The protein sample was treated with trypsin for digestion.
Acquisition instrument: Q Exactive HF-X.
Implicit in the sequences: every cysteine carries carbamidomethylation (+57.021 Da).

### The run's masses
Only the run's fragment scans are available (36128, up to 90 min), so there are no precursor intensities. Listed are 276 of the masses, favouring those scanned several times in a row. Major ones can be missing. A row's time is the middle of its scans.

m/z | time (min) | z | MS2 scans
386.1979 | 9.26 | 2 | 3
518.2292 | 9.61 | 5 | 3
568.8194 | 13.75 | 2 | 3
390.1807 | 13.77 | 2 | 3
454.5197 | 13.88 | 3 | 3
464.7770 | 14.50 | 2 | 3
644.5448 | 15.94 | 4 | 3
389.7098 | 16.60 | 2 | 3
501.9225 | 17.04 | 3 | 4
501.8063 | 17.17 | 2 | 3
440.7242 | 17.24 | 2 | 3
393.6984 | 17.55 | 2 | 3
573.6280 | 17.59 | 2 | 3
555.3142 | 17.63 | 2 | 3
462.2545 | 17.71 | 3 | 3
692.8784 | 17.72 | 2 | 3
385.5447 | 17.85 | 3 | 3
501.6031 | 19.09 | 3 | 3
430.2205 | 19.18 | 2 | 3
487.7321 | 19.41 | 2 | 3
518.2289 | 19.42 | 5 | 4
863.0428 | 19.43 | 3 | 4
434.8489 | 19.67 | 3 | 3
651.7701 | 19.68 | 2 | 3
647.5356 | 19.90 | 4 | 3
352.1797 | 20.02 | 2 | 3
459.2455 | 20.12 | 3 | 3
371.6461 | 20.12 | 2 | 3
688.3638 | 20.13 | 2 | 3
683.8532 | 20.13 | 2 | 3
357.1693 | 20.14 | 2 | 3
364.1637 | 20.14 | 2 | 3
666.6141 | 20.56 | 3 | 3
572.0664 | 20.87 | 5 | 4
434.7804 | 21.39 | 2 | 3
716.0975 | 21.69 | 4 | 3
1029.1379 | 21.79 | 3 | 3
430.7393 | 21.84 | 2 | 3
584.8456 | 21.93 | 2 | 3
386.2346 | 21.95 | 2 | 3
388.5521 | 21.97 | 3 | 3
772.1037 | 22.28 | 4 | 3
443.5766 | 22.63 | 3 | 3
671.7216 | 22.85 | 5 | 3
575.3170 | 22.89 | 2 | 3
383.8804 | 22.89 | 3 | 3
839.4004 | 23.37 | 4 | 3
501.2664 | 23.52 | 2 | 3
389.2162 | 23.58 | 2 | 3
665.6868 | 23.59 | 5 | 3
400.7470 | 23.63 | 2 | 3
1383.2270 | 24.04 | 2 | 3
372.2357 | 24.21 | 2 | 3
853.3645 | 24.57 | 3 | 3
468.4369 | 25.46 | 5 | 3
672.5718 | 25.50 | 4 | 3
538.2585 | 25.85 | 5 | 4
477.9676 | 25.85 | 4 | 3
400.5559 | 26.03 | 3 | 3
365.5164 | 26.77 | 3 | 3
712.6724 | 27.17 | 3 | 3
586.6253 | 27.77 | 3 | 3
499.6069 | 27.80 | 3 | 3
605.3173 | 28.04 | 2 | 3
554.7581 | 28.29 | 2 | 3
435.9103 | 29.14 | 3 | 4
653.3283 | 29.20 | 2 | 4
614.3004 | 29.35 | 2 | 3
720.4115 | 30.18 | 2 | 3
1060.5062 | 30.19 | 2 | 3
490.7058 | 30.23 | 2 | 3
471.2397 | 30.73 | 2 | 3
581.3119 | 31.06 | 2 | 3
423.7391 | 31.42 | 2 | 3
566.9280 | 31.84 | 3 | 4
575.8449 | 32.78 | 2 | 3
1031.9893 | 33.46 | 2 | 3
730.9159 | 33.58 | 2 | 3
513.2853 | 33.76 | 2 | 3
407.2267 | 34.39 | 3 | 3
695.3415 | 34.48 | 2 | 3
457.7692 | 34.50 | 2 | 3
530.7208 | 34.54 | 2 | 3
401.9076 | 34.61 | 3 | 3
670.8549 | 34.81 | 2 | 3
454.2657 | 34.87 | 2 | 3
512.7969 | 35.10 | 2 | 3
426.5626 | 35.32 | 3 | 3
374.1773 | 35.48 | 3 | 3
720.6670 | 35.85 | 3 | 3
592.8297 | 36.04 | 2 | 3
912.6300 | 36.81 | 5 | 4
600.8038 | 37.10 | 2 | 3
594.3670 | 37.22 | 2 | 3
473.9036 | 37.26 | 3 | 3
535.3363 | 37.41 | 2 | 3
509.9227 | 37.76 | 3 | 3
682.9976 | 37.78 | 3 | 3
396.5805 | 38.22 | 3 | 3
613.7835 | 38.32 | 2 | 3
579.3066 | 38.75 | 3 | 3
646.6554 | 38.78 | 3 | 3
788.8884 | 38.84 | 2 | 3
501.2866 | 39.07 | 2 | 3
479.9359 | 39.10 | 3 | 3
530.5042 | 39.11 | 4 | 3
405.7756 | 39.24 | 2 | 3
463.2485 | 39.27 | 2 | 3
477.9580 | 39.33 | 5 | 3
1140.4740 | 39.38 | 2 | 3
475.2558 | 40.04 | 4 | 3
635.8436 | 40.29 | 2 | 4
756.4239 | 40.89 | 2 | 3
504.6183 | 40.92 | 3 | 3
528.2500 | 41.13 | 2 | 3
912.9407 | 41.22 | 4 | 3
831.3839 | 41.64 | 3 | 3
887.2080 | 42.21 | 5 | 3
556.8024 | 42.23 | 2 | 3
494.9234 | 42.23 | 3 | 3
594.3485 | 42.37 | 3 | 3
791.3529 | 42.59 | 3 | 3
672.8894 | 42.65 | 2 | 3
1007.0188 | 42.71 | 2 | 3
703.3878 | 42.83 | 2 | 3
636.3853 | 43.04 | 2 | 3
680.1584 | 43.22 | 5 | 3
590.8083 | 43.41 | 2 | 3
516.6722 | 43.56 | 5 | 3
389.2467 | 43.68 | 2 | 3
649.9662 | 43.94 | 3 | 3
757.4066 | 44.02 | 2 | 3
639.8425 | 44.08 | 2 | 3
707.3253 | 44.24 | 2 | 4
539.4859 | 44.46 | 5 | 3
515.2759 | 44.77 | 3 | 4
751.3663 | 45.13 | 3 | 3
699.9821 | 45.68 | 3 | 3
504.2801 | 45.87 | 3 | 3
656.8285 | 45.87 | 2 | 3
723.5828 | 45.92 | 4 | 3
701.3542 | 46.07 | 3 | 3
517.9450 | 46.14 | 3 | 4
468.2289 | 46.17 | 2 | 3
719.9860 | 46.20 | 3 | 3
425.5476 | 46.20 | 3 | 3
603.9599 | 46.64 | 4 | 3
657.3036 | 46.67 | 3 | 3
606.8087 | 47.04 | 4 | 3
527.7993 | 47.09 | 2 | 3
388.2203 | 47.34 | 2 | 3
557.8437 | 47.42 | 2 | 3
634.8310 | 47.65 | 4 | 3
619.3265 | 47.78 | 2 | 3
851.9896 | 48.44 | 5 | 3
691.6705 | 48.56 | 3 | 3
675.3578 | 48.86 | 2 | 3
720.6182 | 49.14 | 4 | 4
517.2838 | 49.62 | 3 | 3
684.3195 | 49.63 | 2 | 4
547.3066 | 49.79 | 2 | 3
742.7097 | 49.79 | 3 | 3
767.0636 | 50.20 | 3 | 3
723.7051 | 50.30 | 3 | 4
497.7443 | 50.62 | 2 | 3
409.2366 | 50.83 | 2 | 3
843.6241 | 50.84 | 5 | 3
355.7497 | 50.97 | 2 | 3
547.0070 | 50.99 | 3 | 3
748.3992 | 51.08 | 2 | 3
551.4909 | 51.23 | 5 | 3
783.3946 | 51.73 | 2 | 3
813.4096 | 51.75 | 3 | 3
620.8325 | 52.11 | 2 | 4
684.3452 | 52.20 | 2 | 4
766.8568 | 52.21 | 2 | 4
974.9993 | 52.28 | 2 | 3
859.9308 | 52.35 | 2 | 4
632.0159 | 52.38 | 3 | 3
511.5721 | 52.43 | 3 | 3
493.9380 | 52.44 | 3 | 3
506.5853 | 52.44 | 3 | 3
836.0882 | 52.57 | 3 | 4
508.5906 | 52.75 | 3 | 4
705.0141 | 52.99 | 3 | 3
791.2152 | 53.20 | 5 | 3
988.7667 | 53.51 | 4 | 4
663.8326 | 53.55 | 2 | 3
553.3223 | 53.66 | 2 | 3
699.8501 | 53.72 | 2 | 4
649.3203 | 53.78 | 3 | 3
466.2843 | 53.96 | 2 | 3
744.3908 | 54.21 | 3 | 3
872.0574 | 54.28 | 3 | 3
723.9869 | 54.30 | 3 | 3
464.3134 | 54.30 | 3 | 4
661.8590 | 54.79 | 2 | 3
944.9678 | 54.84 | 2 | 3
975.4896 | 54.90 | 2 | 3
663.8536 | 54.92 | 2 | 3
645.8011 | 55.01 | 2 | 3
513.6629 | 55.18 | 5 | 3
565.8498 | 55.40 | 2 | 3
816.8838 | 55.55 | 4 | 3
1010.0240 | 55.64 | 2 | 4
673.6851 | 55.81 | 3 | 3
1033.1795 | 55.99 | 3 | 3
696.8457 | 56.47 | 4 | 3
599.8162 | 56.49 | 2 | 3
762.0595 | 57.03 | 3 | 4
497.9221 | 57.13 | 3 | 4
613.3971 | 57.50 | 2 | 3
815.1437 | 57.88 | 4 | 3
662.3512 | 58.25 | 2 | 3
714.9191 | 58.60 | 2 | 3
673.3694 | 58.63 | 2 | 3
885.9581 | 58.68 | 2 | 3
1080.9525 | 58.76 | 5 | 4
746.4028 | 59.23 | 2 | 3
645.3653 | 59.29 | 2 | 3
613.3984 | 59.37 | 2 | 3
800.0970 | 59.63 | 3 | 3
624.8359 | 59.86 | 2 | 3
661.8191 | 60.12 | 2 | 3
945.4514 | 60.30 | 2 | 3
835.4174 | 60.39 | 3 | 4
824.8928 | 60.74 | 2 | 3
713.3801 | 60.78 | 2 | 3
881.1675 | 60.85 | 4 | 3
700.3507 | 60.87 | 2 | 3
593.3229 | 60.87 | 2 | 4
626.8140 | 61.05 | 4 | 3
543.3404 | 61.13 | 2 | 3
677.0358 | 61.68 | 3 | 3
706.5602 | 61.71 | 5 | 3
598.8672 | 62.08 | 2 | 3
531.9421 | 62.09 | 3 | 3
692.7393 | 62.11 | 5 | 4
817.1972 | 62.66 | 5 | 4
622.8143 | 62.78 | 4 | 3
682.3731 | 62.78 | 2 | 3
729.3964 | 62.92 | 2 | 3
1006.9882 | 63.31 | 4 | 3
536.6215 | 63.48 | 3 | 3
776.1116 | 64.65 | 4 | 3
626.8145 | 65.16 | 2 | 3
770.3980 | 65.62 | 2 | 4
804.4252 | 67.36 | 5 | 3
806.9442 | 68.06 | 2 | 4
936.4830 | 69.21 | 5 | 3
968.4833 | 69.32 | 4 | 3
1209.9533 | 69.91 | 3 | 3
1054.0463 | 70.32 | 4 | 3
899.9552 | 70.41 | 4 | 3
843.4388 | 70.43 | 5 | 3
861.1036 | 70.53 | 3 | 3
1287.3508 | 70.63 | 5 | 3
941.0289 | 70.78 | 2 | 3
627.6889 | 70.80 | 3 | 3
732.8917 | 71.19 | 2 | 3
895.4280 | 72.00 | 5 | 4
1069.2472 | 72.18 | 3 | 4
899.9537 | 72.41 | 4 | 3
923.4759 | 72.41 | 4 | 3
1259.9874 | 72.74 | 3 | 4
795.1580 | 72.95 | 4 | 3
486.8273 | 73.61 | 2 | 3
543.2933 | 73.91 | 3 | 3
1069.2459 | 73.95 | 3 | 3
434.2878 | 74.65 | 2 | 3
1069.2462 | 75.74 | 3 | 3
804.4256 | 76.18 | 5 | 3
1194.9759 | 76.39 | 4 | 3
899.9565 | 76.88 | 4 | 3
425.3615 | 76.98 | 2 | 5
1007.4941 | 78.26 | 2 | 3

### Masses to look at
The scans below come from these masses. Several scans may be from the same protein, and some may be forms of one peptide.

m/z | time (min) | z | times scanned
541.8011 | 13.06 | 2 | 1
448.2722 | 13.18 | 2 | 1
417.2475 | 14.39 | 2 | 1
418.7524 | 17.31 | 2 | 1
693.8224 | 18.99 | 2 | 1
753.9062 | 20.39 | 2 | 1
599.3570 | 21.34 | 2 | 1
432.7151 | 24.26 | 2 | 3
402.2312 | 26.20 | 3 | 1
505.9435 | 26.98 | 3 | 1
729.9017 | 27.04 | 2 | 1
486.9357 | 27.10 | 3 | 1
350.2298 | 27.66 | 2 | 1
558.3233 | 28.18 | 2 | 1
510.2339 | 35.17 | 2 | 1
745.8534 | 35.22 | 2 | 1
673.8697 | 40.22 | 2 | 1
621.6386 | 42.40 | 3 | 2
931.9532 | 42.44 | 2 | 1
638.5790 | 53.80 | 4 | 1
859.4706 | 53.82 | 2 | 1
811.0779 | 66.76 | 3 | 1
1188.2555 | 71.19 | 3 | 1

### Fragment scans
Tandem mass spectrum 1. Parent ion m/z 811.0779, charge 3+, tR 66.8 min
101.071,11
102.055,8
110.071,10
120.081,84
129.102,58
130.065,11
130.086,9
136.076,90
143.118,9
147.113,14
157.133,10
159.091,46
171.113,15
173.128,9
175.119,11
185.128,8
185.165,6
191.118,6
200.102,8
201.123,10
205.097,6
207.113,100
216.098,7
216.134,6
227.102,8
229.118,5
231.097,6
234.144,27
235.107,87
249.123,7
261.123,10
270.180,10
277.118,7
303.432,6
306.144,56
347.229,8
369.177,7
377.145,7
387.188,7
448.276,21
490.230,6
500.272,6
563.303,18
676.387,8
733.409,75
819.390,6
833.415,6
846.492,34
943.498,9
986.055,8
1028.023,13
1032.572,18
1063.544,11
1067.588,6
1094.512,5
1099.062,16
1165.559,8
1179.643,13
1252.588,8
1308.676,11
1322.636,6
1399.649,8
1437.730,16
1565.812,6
Top hit: AYAAGFGDLKEEFWLGLDTLSK
Estimated probability: 99%
Labelled peaks:
* 147.113 = y1
* 234.144 = y2
* 347.229 = y3
* 448.276 = y4
* 563.303 = y5
* 676.387 = y6
* 733.409 = y7
* 846.492 = y8
* 1032.572 = y9
* 1179.643 = y10
* 1308.676 = y11
* 1437.730 = y12
* 1565.812 = y13
* 1028.023 = y18^2
* 1063.544 = y19^2
* 1099.062 = y20^2
* 235.107 = b2
* 306.144 = b3
* 1252.588 = b12
* 1399.649 = b13
* 129.102 = y1-H2O
* 130.086 = y1-NH3
* 216.134 = y2-H2O
* 207.113 = a2
* 143.118 = internal LG-CO
* 171.113 = internal LG
* 173.128 = internal LS-CO
* 200.102 = internal AAG
* 201.123 = internal LS
* 205.097 = internal GF
* 229.118 = internal DL
* 249.123 = internal EF-CO
* 277.118 = internal EF
* 369.177 = internal KEE-H2O
* 377.145 = internal GFGD
* 387.188 = internal KEE
* 500.272 = internal LKEE
* 102.055 = immonium E
* 120.081 = immonium F
* 136.076 = immonium Y
* 159.091 = immonium W

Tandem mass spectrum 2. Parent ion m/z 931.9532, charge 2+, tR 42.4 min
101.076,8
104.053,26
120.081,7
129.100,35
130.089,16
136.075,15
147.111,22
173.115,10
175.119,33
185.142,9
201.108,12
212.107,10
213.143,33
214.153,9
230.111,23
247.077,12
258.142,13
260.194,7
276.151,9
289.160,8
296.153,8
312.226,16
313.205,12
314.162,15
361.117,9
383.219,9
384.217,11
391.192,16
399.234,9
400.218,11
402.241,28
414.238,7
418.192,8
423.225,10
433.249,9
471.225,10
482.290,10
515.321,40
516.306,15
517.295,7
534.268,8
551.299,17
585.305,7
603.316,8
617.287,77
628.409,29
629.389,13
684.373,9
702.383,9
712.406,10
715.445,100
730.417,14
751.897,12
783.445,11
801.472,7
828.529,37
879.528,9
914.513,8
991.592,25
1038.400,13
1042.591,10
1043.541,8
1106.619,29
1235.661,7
Top hit: MDNPDTFYSLKYQIK
Estimated probability: 90%
Labelled peaks:
* 147.111 = y1
* 260.194 = y2
* 879.528 = y7
* 1042.591 = y8
* 751.897 = y12^2
* 247.077 = b2
* 361.117 = b3
* 129.100 = y1-H2O
* 104.053 = immonium M
* 120.081 = immonium F
* 136.075 = immonium Y

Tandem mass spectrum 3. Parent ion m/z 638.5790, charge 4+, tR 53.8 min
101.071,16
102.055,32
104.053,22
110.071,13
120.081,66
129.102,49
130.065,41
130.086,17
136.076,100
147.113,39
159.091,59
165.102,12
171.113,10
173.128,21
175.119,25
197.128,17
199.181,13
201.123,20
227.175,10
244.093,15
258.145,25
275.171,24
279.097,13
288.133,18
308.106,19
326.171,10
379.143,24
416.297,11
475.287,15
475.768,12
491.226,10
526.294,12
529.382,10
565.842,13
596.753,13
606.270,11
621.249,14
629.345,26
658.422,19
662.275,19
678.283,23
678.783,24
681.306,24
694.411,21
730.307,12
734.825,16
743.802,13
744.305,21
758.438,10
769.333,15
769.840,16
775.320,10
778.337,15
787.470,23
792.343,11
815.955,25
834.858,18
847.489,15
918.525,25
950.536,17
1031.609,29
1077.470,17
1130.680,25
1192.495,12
Top hit: FCALNWEDQSAVVLATVDKEKK
Estimated probability: 99%
Labelled peaks:
* 147.113 = y1
* 847.489 = y7
* 918.525 = y8
* 1031.609 = y9
* 1130.680 = y10
* 565.842 = y10^2
* 694.411 = y13^2
* 758.438 = y14^2
* 815.955 = y15^2
* 308.106 = b2
* 379.143 = b3
* 606.270 = b5
* 792.343 = b6
* 129.102 = y1-H2O
* 130.086 = y1-NH3
* 775.320 = b6-NH3
* 258.145 = internal SAV
* 101.071 = immonium Q
* 102.055 = immonium E
* 120.081 = immonium F
* 159.091 = immonium W

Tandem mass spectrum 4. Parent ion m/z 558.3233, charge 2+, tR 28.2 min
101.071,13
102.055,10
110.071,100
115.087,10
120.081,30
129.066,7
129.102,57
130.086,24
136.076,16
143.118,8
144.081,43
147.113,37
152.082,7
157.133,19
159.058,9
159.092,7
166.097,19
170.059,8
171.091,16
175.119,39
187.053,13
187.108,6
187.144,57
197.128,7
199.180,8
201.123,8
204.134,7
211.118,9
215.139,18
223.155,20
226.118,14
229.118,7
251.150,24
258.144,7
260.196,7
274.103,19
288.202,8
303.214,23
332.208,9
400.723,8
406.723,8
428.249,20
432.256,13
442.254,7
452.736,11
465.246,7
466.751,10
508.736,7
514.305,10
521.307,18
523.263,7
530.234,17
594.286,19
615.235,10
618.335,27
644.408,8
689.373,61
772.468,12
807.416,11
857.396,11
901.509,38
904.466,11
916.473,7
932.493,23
Top hit: TIEQLLDKR
Estimated probability: 99%
Labelled peaks:
* 175.119 = y1
* 303.214 = y2
* 644.408 = y5
* 772.468 = y6
* 901.509 = y7
* 215.139 = b2
* 442.254 = y7-H2O^2
* 197.128 = b2-H2O
* 187.144 = a2
* 101.071 = immonium Q
* 102.055 = immonium E

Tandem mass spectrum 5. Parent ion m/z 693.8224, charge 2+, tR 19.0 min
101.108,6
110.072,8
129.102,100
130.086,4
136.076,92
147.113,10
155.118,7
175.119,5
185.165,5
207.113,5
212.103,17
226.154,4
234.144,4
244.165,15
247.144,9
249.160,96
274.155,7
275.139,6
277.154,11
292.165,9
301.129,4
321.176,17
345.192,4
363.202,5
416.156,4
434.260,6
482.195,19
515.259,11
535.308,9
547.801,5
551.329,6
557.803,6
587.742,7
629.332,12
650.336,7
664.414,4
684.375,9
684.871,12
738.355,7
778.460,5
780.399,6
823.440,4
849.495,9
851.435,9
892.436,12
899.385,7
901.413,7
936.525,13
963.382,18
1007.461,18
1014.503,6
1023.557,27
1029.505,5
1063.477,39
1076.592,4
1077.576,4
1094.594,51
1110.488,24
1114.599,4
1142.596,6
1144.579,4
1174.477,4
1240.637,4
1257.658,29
Top hit: LVPNPGQEDM[Oxidation]DR
Estimated probability: 90%
Labelled peaks:
* 175.119 = y1
* 963.382 = y8
* 482.195 = y8^2
* 1174.477 = y10
* 587.742 = y10^2
* 899.385 = y8-CH4SO
* 185.165 = a2

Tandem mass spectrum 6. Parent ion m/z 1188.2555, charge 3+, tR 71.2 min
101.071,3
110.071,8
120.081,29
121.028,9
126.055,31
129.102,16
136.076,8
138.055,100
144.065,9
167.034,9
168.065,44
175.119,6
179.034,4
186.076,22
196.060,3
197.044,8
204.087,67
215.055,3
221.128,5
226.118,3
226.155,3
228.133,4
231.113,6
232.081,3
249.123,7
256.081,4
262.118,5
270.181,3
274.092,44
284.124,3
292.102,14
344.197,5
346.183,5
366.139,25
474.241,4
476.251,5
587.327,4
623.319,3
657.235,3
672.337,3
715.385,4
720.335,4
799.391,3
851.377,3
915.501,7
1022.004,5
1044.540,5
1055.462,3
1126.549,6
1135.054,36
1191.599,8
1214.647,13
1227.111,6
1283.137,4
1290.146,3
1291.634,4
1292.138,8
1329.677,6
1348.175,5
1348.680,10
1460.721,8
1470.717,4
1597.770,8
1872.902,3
Top hit: FTLNFNMLEALPEGLFQHMDGLESLQLQGNR
Estimated probability: 99%
Labelled peaks:
* 175.119 = y1
* 346.183 = y3
* 474.241 = y4
* 587.327 = y5
* 715.385 = y6
* 915.501 = y8
* 1044.540 = y9
* 1214.647 = y11
* 1329.677 = y12
* 1460.721 = y13
* 1597.770 = y14
* 799.391 = y14^2
* 1872.902 = y16
* 1022.004 = y18^2
* 1135.054 = y20^2
* 1191.599 = y21^2
* 1227.111 = y22^2
* 1291.634 = y23^2
* 1348.175 = y24^2
* 1470.717 = y26^2
* 249.123 = b2
* 476.251 = b4
* 623.319 = b5
* 1126.549 = y20-NH3^2
* 231.113 = b2-H2O
* 344.197 = b3-H2O
* 720.335 = b6-NH3
* 851.377 = b7-NH3
* 221.128 = a2
* 284.124 = internal PEG
* 672.337 = internal PEGLFQ
* 101.071 = immonium Q
* 110.071 = immonium H
* 120.081 = immonium F
* 1292.138 = y23^2 13C
* 1348.680 = y24^2 13C

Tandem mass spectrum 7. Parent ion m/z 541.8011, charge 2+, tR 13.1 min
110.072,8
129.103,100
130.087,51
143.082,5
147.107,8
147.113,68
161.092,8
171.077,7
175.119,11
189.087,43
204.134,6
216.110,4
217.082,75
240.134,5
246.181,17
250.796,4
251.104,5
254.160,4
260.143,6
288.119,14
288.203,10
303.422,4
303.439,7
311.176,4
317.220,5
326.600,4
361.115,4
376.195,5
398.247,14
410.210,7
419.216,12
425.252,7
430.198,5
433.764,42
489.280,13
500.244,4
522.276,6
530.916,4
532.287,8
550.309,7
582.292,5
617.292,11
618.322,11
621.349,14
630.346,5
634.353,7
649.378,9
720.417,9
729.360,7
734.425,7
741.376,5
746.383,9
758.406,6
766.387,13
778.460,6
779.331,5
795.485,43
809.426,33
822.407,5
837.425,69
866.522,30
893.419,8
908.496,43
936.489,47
Top hit: SEAPRPQAVK
Estimated probability: 99%
Labelled peaks:
* 147.113 = y1
* 246.181 = y2
* 317.220 = y3
* 795.485 = y7
* 398.247 = y7^2
* 866.522 = y8
* 433.764 = y8^2
* 217.082 = b2
* 288.119 = b3
* 766.387 = b7
* 837.425 = b8
* 419.216 = b8^2
* 936.489 = b9
* 129.103 = y1-H2O
* 130.087 = y1-NH3
* 778.460 = y7-NH3
* 425.252 = y8-NH3^2
* 489.280 = y9-H2O^2
* 410.210 = b8-H2O^2
* 189.087 = a2
* 809.426 = a8
* 908.496 = a9
* 254.160 = internal PR
* 550.309 = internal PRPQA
* 649.378 = internal PRPQAV

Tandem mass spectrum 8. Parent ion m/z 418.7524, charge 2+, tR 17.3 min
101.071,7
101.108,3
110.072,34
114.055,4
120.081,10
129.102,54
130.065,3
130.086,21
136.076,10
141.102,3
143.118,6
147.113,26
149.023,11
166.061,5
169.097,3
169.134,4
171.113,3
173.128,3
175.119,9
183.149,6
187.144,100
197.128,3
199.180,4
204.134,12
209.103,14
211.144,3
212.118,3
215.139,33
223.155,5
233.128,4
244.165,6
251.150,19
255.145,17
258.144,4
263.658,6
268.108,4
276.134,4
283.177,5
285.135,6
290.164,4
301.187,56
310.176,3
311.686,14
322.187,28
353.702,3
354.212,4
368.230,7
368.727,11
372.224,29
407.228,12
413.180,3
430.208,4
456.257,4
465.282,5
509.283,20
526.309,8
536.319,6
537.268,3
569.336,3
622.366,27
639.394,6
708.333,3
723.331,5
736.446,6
Top hit: TLLHAPGK
Estimated probability: 99%
Labelled peaks:
* 147.113 = y1
* 204.134 = y2
* 301.187 = y3
* 372.224 = y4
* 509.283 = y5
* 255.145 = y5^2
* 622.366 = y6
* 311.686 = y6^2
* 368.230 = y7^2
* 215.139 = b2
* 465.282 = b4
* 536.319 = b5
* 129.102 = y1-H2O
* 130.086 = y1-NH3
* 283.177 = y3-H2O
* 354.212 = y4-H2O
* 197.128 = b2-H2O
* 187.144 = a2
* 141.102 = internal AP-CO
* 169.097 = internal AP
* 209.103 = internal HA
* 223.155 = internal LH-CO
* 251.150 = internal LH
* 322.187 = internal LHA
* 101.108 = immonium K
* 110.072 = immonium H

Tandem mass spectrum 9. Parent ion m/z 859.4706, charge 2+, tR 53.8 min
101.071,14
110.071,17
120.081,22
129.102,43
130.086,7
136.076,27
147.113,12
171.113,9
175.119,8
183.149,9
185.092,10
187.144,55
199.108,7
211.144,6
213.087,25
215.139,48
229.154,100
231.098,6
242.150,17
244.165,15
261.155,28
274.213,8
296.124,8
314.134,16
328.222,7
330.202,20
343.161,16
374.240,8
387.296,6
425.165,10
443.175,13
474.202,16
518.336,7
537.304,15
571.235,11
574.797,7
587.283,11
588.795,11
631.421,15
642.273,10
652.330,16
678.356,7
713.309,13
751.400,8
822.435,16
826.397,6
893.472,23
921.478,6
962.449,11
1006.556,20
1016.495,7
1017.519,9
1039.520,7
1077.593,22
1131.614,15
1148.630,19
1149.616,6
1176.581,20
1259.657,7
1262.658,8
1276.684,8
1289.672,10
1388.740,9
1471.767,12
Top hit: TILQMSLDHHIVTPL
Estimated probability: 99%
Labelled peaks:
* 229.154 = y2
* 330.202 = y3
* 1131.614 = y10
* 1262.658 = y11
* 215.139 = b2
* 328.222 = b3
* 1039.520 = b9
* 1176.581 = b10
* 588.795 = b10^2
* 1289.672 = b11
* 1388.740 = b12
* 211.144 = y2-H2O
* 1471.767 = b13-H2O
* 187.144 = a2
* 101.071 = immonium Q
* 110.071 = immonium H

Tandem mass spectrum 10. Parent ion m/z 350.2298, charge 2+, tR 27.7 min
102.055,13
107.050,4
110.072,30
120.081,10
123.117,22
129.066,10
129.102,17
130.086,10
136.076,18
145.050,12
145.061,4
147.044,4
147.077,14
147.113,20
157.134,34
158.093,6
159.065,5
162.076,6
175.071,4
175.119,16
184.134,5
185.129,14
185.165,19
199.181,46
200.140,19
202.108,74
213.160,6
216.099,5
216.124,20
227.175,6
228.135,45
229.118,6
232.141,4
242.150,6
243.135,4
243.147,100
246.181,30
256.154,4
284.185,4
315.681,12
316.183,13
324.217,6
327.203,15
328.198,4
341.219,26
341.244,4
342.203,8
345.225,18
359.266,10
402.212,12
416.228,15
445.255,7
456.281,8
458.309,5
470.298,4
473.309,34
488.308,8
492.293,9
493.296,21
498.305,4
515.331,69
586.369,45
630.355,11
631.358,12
Top hit: LAGLIGR
Estimated probability: 50%
Alternatives: LAGLGLR, probability 40%
The fragments do not clearly separate these candidates.
Labelled peaks under the best match:
* 175.119 = y1
* 232.141 = y2
* 345.225 = y3
* 458.309 = y4
* 515.331 = y5
* 586.369 = y6
* 185.129 = b2
* 242.150 = b3
* 158.093 = y1-NH3
* 328.198 = y3-NH3
* 498.305 = y5-NH3
* 157.134 = a2
* 341.219 = internal GLIG

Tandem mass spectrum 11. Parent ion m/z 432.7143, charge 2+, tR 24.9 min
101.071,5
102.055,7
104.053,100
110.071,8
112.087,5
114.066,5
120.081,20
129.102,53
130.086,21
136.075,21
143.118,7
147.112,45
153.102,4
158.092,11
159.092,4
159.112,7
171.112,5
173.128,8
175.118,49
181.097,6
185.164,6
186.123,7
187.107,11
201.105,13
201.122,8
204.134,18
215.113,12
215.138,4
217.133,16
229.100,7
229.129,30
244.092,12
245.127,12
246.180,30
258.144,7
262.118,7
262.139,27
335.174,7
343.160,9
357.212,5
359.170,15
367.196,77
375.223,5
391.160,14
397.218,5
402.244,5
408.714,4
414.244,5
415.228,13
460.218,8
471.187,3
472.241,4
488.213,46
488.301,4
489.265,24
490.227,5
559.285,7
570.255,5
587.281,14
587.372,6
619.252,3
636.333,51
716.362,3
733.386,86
Top hit: MPFNEVK
Estimated probability: 90%
Labelled peaks:
* 147.112 = y1
* 246.180 = y2
* 375.223 = y3
* 489.265 = y4
* 636.333 = y5
* 733.386 = y6
* 367.196 = y6^2
* 229.100 = b2
* 619.252 = b5
* 129.102 = y1-H2O
* 130.086 = y1-NH3
* 357.212 = y3-H2O
* 472.241 = y4-NH3
* 716.362 = y6-NH3
* 201.105 = a2
* 217.133 = internal PF-CO
* 244.092 = internal NE
* 245.127 = internal PF
* 262.118 = internal FN
* 343.160 = internal NEV
* 359.170 = internal PFN
* 391.160 = internal FNE
* 488.213 = internal PFNE
* 490.227 = internal FNEV
* 587.281 = internal PFNEV
* 102.055 = immonium E
* 104.053 = immonium M
* 120.081 = immonium F

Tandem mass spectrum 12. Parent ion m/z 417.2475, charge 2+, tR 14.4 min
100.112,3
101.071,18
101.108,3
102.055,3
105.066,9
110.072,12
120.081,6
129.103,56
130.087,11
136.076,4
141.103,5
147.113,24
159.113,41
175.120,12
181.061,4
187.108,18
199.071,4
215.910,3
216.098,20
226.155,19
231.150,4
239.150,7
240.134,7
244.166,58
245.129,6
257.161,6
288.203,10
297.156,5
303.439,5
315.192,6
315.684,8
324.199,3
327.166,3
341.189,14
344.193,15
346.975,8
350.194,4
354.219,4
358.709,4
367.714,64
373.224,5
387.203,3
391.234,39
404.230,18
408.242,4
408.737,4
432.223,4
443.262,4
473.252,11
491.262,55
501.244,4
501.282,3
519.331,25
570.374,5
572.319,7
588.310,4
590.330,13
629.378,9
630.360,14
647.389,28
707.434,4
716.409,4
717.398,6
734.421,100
Top hit: VSQKFPK
Estimated probability: 99%
Labelled peaks:
* 147.113 = y1
* 244.166 = y2
* 391.234 = y3
* 519.331 = y4
* 647.389 = y5
* 324.199 = y5^2
* 734.421 = y6
* 367.714 = y6^2
* 187.108 = b2
* 443.262 = b4
* 590.330 = b5
* 344.193 = b6^2
* 129.103 = y1-H2O
* 130.087 = y1-NH3
* 226.155 = y2-H2O
* 373.224 = y3-H2O
* 630.360 = y5-NH3
* 315.684 = y5-NH3^2
* 716.409 = y6-H2O
* 717.398 = y6-NH3
* 358.709 = y6-H2O^2
* 297.156 = b3-H2O
* 572.319 = b5-H2O
* 159.113 = a2
* 408.242 = precursor-H2O^2
* 408.737 = precursor-NH3^2
* 216.098 = internal SQ
* 245.129 = internal FP
* 257.161 = internal QK
* 404.230 = internal QKF
* 491.262 = internal SQKF
* 501.282 = internal QKFP
* 101.071 = immonium Q
* 101.108 = immonium K
* 120.081 = immonium F

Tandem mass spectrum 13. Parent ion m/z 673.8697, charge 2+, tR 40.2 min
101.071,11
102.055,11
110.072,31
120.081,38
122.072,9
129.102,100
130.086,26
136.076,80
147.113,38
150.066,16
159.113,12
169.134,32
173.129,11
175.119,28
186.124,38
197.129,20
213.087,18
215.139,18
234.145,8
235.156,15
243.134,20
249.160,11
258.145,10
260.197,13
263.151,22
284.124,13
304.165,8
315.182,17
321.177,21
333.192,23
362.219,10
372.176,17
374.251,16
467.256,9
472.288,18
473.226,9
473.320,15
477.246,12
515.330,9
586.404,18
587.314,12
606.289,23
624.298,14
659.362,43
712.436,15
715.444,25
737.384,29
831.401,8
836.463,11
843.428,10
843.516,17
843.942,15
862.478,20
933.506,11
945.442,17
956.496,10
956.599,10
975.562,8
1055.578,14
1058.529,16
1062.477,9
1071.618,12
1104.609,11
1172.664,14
Top hit: IEELFKDLSPR
Estimated probability: 99%
Labelled peaks:
* 175.119 = y1
* 472.288 = y4
* 587.314 = y5
* 862.478 = y7
* 975.562 = y8
* 1104.609 = y9
* 243.134 = b2
* 372.176 = b3
* 215.139 = a2
* 102.055 = immonium E
* 120.081 = immonium F
Looks chimeric with: GKFPDATETDLQELVAKR (3+, m/z 673.35): b2 186.124, b3 333.192, y3 374.251, y4 473.320, y5 586.404, y6 715.444, b10 1062.477, y9 1071.618, y10 1172.664

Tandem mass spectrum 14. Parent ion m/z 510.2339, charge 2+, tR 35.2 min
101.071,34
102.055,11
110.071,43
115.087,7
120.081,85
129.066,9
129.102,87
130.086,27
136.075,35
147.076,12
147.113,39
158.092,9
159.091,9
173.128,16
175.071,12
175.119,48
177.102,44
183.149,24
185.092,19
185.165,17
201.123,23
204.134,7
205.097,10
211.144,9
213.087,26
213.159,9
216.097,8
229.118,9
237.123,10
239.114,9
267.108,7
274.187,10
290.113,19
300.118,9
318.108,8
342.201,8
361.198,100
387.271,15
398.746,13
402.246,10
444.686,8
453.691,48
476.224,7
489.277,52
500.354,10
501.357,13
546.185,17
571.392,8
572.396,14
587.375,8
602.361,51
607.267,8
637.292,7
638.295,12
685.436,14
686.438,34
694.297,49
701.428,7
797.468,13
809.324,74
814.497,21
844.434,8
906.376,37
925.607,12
Top hit: LPDSMDWR
Estimated probability: 99%
Labelled peaks:
* 175.119 = y1
* 361.198 = y2
* 476.224 = y3
* 607.267 = y4
* 694.297 = y5
* 809.324 = y6
* 906.376 = y7
* 453.691 = y7^2
* 211.144 = b2
* 158.092 = y1-NH3
* 444.686 = y7-H2O^2
* 183.149 = a2
* 300.118 = internal PDS
* 546.185 = internal PDSMD
* 159.091 = immonium W

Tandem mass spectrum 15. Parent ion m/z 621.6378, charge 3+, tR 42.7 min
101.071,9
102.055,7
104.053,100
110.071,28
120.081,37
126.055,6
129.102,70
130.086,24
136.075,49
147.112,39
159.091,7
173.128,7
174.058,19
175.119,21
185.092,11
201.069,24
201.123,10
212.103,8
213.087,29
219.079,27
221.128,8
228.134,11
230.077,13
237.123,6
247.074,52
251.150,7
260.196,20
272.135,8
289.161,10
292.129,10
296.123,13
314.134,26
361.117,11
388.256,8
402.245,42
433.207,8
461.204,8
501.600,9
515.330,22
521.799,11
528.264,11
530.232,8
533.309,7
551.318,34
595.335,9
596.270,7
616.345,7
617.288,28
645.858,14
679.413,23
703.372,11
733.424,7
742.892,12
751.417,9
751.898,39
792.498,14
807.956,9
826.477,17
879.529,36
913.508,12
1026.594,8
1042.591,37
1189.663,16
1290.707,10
The same neutral mass as scan 2, in a different charge state and at about the same time. The peaks in common include scan 2's b2, b3, y1, y2, y7, y8 and y12^2.
Top hit: MDNPDTFYSLKYQIK
Estimated probability: 99%
Labelled peaks:
* 147.112 = y1
* 260.196 = y2
* 388.256 = y3
* 551.318 = y4
* 679.413 = y5
* 792.498 = y6
* 879.529 = y7
* 1042.591 = y8
* 521.799 = y8^2
* 1189.663 = y9
* 595.335 = y9^2
* 1290.707 = y10
* 645.858 = y10^2
* 703.372 = y11^2
* 751.898 = y12^2
* 501.600 = y12^3
* 247.074 = b2
* 361.117 = b3
* 129.102 = y1-H2O
* 130.086 = y1-NH3
* 533.309 = y4-H2O
* 742.892 = y12-H2O^2
* 219.079 = a2
* 173.128 = internal SL-CO
* 185.092 = internal PD-CO
* 201.123 = internal SL
* 212.103 = internal NP
* 213.087 = internal PD
* 230.077 = internal DN
* 292.129 = internal YQ
* 296.123 = internal PDT-H2O
* 314.134 = internal PDT
* 461.204 = internal PDTF
* 101.071 = immonium Q
* 104.053 = immonium M
* 120.081 = immonium F
* 136.075 = immonium Y

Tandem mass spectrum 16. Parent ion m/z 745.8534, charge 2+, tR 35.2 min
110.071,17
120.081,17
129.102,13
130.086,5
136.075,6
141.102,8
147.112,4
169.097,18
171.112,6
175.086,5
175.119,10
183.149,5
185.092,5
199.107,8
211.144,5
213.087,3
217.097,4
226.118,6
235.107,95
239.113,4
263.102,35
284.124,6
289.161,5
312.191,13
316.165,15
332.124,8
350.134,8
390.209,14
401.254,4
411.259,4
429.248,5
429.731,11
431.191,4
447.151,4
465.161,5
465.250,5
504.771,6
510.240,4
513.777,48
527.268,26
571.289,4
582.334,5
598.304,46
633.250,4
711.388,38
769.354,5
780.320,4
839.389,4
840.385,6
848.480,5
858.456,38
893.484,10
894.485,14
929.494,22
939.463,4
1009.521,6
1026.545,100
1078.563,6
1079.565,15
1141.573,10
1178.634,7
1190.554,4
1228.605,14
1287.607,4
Top hit: DFSDPAFLAHTNR
Estimated probability: 99%
Labelled peaks:
* 175.119 = y1
* 289.161 = y2
* 390.209 = y3
* 527.268 = y4
* 598.304 = y5
* 711.388 = y6
* 858.456 = y7
* 429.731 = y7^2
* 929.494 = y8
* 465.250 = y8^2
* 1026.545 = y9
* 513.777 = y9^2
* 1141.573 = y10
* 571.289 = y10^2
* 1228.605 = y11
* 263.102 = b2
* 350.134 = b3
* 465.161 = b4
* 633.250 = b6
* 780.320 = b7
* 510.240 = y4-NH3
* 1009.521 = y9-NH3
* 504.771 = y9-H2O^2
* 332.124 = b3-H2O
* 447.151 = b4-H2O
* 235.107 = a2
* 141.102 = internal PA-CO
* 169.097 = internal PA
* 185.092 = internal DP-CO
* 213.087 = internal DP
* 239.113 = internal HT
* 284.124 = internal DPA
* 316.165 = internal PAF
* 429.248 = internal PAFL
* 431.191 = internal DPAF
* 110.071 = immonium H
* 120.081 = immonium F

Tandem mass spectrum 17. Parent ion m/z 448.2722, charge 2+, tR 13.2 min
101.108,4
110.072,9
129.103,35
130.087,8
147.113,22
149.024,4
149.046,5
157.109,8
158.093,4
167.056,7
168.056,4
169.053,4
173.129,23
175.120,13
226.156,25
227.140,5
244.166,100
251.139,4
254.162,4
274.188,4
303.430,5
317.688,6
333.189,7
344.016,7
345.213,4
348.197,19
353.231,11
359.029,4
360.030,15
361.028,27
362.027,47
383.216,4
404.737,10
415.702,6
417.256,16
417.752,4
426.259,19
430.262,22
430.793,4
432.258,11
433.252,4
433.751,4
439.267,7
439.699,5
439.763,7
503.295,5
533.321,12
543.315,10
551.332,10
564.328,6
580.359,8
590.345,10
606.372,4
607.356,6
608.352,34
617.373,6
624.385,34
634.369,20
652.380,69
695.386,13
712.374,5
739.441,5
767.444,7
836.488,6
Top hit: RPVPTTPK
Estimated probability: 99%
Labelled peaks:
* 147.113 = y1
* 244.166 = y2
* 345.213 = y3
* 543.315 = y5
* 739.441 = y7
* 254.162 = b2
* 353.231 = b3
* 551.332 = b5
* 652.380 = b6
* 129.103 = y1-H2O
* 130.087 = y1-NH3
* 226.156 = y2-H2O
* 227.140 = y2-NH3
* 533.321 = b5-H2O
* 634.369 = b6-H2O
* 317.688 = b6-H2O^2
* 624.385 = a6
* 439.267 = precursor-H2O^2
* 439.763 = precursor-NH3^2
* 101.108 = immonium K

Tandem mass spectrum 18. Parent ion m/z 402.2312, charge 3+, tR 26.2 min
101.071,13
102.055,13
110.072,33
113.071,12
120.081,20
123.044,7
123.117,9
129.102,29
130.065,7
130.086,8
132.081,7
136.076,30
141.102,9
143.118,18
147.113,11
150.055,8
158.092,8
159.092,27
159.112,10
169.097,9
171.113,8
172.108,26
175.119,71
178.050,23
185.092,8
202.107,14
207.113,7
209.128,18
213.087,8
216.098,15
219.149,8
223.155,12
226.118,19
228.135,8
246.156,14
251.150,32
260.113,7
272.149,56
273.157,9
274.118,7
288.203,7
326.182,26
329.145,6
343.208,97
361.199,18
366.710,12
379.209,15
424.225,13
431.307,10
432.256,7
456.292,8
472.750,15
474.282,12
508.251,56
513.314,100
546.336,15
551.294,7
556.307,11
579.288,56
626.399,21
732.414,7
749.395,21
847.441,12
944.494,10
Top hit: HLQEALGLPAR
Estimated probability: 99%
Labelled peaks:
* 175.119 = y1
* 246.156 = y2
* 343.208 = y3
* 172.108 = y3^2
* 456.292 = y4
* 513.314 = y5
* 626.399 = y6
* 251.150 = b2
* 379.209 = b3
* 508.251 = b4
* 579.288 = b5
* 749.395 = b7
* 158.092 = y1-NH3
* 326.182 = y3-NH3
* 361.199 = b3-H2O
* 223.155 = a2
* 551.294 = a5
* 141.102 = internal PA-CO
* 143.118 = internal LG-CO
* 169.097 = internal PA
* 171.113 = internal LG
* 329.145 = internal QEA
* 101.071 = immonium Q
* 102.055 = immonium E
* 110.072 = immonium H

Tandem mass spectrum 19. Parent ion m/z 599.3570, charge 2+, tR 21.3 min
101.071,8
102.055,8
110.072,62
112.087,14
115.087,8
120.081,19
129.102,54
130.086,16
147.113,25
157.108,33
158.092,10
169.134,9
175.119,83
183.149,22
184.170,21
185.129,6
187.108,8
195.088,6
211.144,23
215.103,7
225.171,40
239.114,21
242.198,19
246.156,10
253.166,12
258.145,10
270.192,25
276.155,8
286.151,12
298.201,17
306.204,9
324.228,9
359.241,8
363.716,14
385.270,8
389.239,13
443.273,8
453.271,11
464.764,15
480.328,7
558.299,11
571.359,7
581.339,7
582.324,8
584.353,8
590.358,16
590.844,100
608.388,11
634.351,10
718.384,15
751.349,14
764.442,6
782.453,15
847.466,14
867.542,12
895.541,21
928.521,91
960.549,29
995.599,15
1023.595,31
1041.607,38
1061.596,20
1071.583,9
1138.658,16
Top hit: RIPIQSSLQR
Estimated probability: 99%
Labelled peaks:
* 175.119 = y1
* 718.384 = y6
* 928.521 = y8
* 464.764 = y8^2
* 1041.607 = y9
* 270.192 = b2
* 480.328 = b4
* 608.388 = b5
* 782.453 = b7
* 895.541 = b8
* 1023.595 = b9
* 157.108 = y1-H2O
* 158.092 = y1-NH3
* 286.151 = y2-NH3
* 253.166 = b2-NH3
* 764.442 = b7-H2O
* 242.198 = a2
* 867.542 = a8
* 995.599 = a9
* 590.844 = precursor-NH3^2
* 183.149 = internal IP-CO
* 211.144 = internal IP
* 324.228 = internal IPI
* 101.071 = immonium Q
* 112.087 = immonium R-NH3

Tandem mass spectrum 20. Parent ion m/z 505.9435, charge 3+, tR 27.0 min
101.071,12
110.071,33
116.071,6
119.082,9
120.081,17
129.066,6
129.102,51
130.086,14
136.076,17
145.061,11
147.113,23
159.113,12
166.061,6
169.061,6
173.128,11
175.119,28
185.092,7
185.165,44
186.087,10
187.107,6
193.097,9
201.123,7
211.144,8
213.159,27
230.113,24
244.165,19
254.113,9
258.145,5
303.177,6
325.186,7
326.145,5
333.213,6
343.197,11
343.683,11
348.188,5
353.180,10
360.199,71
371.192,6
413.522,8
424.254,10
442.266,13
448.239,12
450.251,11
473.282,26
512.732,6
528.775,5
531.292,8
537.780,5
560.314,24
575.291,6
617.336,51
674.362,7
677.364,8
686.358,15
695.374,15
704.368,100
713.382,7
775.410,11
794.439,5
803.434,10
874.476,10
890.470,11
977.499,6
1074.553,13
Top hit: VLTQPSSVSGSLGQR
Estimated probability: 99%
Labelled peaks:
* 175.119 = y1
* 303.177 = y2
* 360.199 = y3
* 473.282 = y4
* 560.314 = y5
* 617.336 = y6
* 704.368 = y7
* 803.434 = y8
* 890.470 = y9
* 977.499 = y10
* 1074.553 = y11
* 537.780 = y11^2
* 213.159 = b2
* 442.266 = b4
* 713.382 = b7
* 686.358 = y7-H2O
* 343.683 = y7-H2O^2
* 528.775 = y11-H2O^2
* 424.254 = b4-H2O
* 695.374 = b7-H2O
* 794.439 = b8-H2O
* 185.165 = a2
* 145.061 = internal SG
* 159.113 = internal SV-CO
* 173.128 = internal SL-CO
* 185.092 = internal PS
* 186.087 = internal GQ
* 187.107 = internal SV
* 201.123 = internal SL
* 230.113 = internal TQ
* 258.145 = internal GSL
* 325.186 = internal LTQ-H2O
* 343.197 = internal LTQ
* 371.192 = internal PSSV
* 101.071 = immonium Q

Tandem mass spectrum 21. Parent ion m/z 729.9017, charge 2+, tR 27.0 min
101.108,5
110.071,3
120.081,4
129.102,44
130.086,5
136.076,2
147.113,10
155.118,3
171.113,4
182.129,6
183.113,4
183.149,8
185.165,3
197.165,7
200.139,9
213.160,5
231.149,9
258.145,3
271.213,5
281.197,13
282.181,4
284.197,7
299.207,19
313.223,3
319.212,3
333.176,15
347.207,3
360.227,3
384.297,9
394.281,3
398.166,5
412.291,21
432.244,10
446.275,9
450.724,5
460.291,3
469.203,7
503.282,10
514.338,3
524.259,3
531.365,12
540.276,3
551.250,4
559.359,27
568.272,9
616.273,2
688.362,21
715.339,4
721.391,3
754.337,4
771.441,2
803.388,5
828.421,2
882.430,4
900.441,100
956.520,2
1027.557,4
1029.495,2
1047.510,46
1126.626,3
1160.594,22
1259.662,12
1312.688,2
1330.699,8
Top hit: KAVLFPDGQAVGEK
Estimated probability: 99%
Labelled peaks:
* 147.113 = y1
* 333.176 = y3
* 432.244 = y4
* 503.282 = y5
* 688.362 = y7
* 803.388 = y8
* 900.441 = y9
* 450.724 = y9^2
* 1047.510 = y10
* 524.259 = y10^2
* 1160.594 = y11
* 1259.662 = y12
* 1330.699 = y13
* 200.139 = b2
* 299.207 = b3
* 412.291 = b4
* 559.359 = b5
* 771.441 = b7
* 956.520 = b9
* 1027.557 = b10
* 1126.626 = b11
* 1312.688 = b13
* 129.102 = y1-H2O
* 130.086 = y1-NH3
* 258.145 = y2-H2O
* 882.430 = y9-H2O
* 1029.495 = y10-H2O
* 182.129 = b2-H2O
* 183.113 = b2-NH3
* 281.197 = b3-H2O
* 282.181 = b3-NH3
* 394.281 = b4-H2O
* 101.108 = a1
* 271.213 = a3
* 384.297 = a4
* 531.365 = a5
* 721.391 = precursor-NH3^2
* 171.113 = internal AV
* 185.165 = internal VL-CO
* 213.160 = internal VL
* 284.197 = internal AVL
* 360.227 = internal VLF
* 398.166 = internal PDGQ
* 469.203 = internal PDGQA
* 568.272 = internal PDGQAV
* 120.081 = immonium F

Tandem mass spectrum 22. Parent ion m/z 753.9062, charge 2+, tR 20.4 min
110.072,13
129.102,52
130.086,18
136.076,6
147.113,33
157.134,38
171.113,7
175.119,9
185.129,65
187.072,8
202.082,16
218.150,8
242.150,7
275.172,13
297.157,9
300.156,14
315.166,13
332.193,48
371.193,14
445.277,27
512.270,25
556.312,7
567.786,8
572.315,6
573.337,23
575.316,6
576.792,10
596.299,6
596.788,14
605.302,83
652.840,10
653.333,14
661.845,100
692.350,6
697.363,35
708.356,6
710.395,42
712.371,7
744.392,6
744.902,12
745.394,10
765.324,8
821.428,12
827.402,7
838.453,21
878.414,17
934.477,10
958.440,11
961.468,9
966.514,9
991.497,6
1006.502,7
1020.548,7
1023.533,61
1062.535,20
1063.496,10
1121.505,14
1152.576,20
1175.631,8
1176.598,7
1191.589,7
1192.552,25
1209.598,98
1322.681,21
Top hit: LAIGEGQQHQLGGAK
Estimated probability: 99%
Labelled peaks:
* 147.113 = y1
* 218.150 = y2
* 275.172 = y3
* 332.193 = y4
* 445.277 = y5
* 573.337 = y6
* 710.395 = y7
* 838.453 = y8
* 966.514 = y9
* 1023.533 = y10
* 512.270 = y10^2
* 1152.576 = y11
* 576.792 = y11^2
* 1209.598 = y12
* 605.302 = y12^2
* 1322.681 = y13
* 661.845 = y13^2
* 697.363 = y14^2
* 185.129 = b2
* 934.477 = b9
* 1062.535 = b10
* 129.102 = y1-H2O
* 130.086 = y1-NH3
* 315.166 = y4-NH3
* 556.312 = y6-NH3
* 821.428 = y8-NH3
* 1006.502 = y10-NH3
* 567.786 = y11-H2O^2
* 1191.589 = y12-H2O
* 596.299 = y12-H2O^2
* 596.788 = y12-NH3^2
* 652.840 = y13-H2O^2
* 653.333 = y13-NH3^2
* 157.134 = a2
* 744.902 = precursor-H2O^2
* 745.394 = precursor-NH3^2
* 171.113 = internal IG
* 187.072 = internal GE
* 242.150 = internal QL
* 300.156 = internal IGE
* 371.193 = internal AIGE
* 110.072 = immonium H
Looks chimeric with: NSIAYMDHASGNVK (2+, m/z 753.85): b2 202.082, y6 575.316, y7 712.371, y8 827.402, y9 958.440, y10 1121.505

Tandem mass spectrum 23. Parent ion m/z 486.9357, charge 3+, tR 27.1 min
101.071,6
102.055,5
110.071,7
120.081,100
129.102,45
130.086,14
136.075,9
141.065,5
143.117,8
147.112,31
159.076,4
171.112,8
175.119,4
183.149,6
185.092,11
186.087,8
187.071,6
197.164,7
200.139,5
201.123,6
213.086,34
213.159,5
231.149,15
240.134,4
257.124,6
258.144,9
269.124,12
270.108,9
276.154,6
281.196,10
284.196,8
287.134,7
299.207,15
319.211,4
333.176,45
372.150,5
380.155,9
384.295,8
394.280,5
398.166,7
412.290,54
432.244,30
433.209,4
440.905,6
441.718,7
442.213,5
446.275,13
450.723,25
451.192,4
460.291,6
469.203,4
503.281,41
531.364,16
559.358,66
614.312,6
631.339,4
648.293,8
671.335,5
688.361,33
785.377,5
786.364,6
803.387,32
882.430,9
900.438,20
Same neutral mass as scan 21, in a different charge state and at about the same time. Recurring here: that scan's y1, y3, y4, y5, y7, y8, y9 and y9^2.
Top hit: KAVLFPDGQAVGEK
Estimated probability: 99%
Labelled peaks:
* 147.112 = y1
* 276.154 = y2
* 333.176 = y3
* 432.244 = y4
* 503.281 = y5
* 631.339 = y6
* 688.361 = y7
* 803.387 = y8
* 900.438 = y9
* 450.723 = y9^2
* 200.139 = b2
* 299.207 = b3
* 412.290 = b4
* 559.358 = b5
* 129.102 = y1-H2O
* 130.086 = y1-NH3
* 258.144 = y2-H2O
* 614.312 = y6-NH3
* 671.335 = y7-NH3
* 785.377 = y8-H2O
* 786.364 = y8-NH3
* 882.430 = y9-H2O
* 441.718 = y9-H2O^2
* 442.213 = y9-NH3^2
* 281.196 = b3-H2O
* 394.280 = b4-H2O
* 384.295 = a4
* 531.364 = a5
* 143.117 = internal AV-CO
* 159.076 = internal GE-CO
* 171.112 = internal AV
* 185.092 = internal PD-CO
* 186.087 = internal GQ
* 187.071 = internal GE
* 213.086 = internal PD
* 213.159 = internal VL
* 257.124 = internal GQA
* 270.108 = internal PDG
* 284.196 = internal AVL
* 372.150 = internal DGQA
* 398.166 = internal PDGQ
* 469.203 = internal PDGQA
* 101.071 = immonium Q
* 102.055 = immonium E
* 120.081 = immonium F

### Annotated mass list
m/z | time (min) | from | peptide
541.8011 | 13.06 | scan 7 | SEAPRPQAVK
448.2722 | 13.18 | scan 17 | RPVPTTPK
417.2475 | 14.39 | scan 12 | VSQKFPK
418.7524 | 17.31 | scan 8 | TLLHAPGK
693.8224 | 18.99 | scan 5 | LVPNPGQEDM[Oxidation]DR
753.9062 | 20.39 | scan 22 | LAIGEGQQHQLGGAK
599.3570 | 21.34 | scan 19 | RIPIQSSLQR
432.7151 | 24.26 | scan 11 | MPFNEVK
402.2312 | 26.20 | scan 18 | HLQEALGLPAR
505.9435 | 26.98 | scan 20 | VLTQPSSVSGSLGQR
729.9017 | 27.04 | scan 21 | KAVLFPDGQAVGEK
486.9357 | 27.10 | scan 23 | KAVLFPDGQAVGEK
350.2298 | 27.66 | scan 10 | LAGLIGR (only a guess)
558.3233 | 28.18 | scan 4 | TIEQLLDKR
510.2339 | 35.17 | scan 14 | LPDSMDWR
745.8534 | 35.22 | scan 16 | DFSDPAFLAHTNR
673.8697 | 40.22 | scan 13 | IEELFKDLSPR
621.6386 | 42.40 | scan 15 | MDNPDTFYSLKYQIK
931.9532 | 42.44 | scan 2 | MDNPDTFYSLKYQIK
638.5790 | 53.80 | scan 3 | FCALNWEDQSAVVLATVDKEKK
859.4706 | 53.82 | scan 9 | TILQMSLDHHIVTPL
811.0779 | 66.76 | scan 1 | AYAAGFGDLKEEFWLGLDTLSK
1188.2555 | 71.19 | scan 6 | FTLNFNMLEALPEGLFQHMDGLESLQLQGNR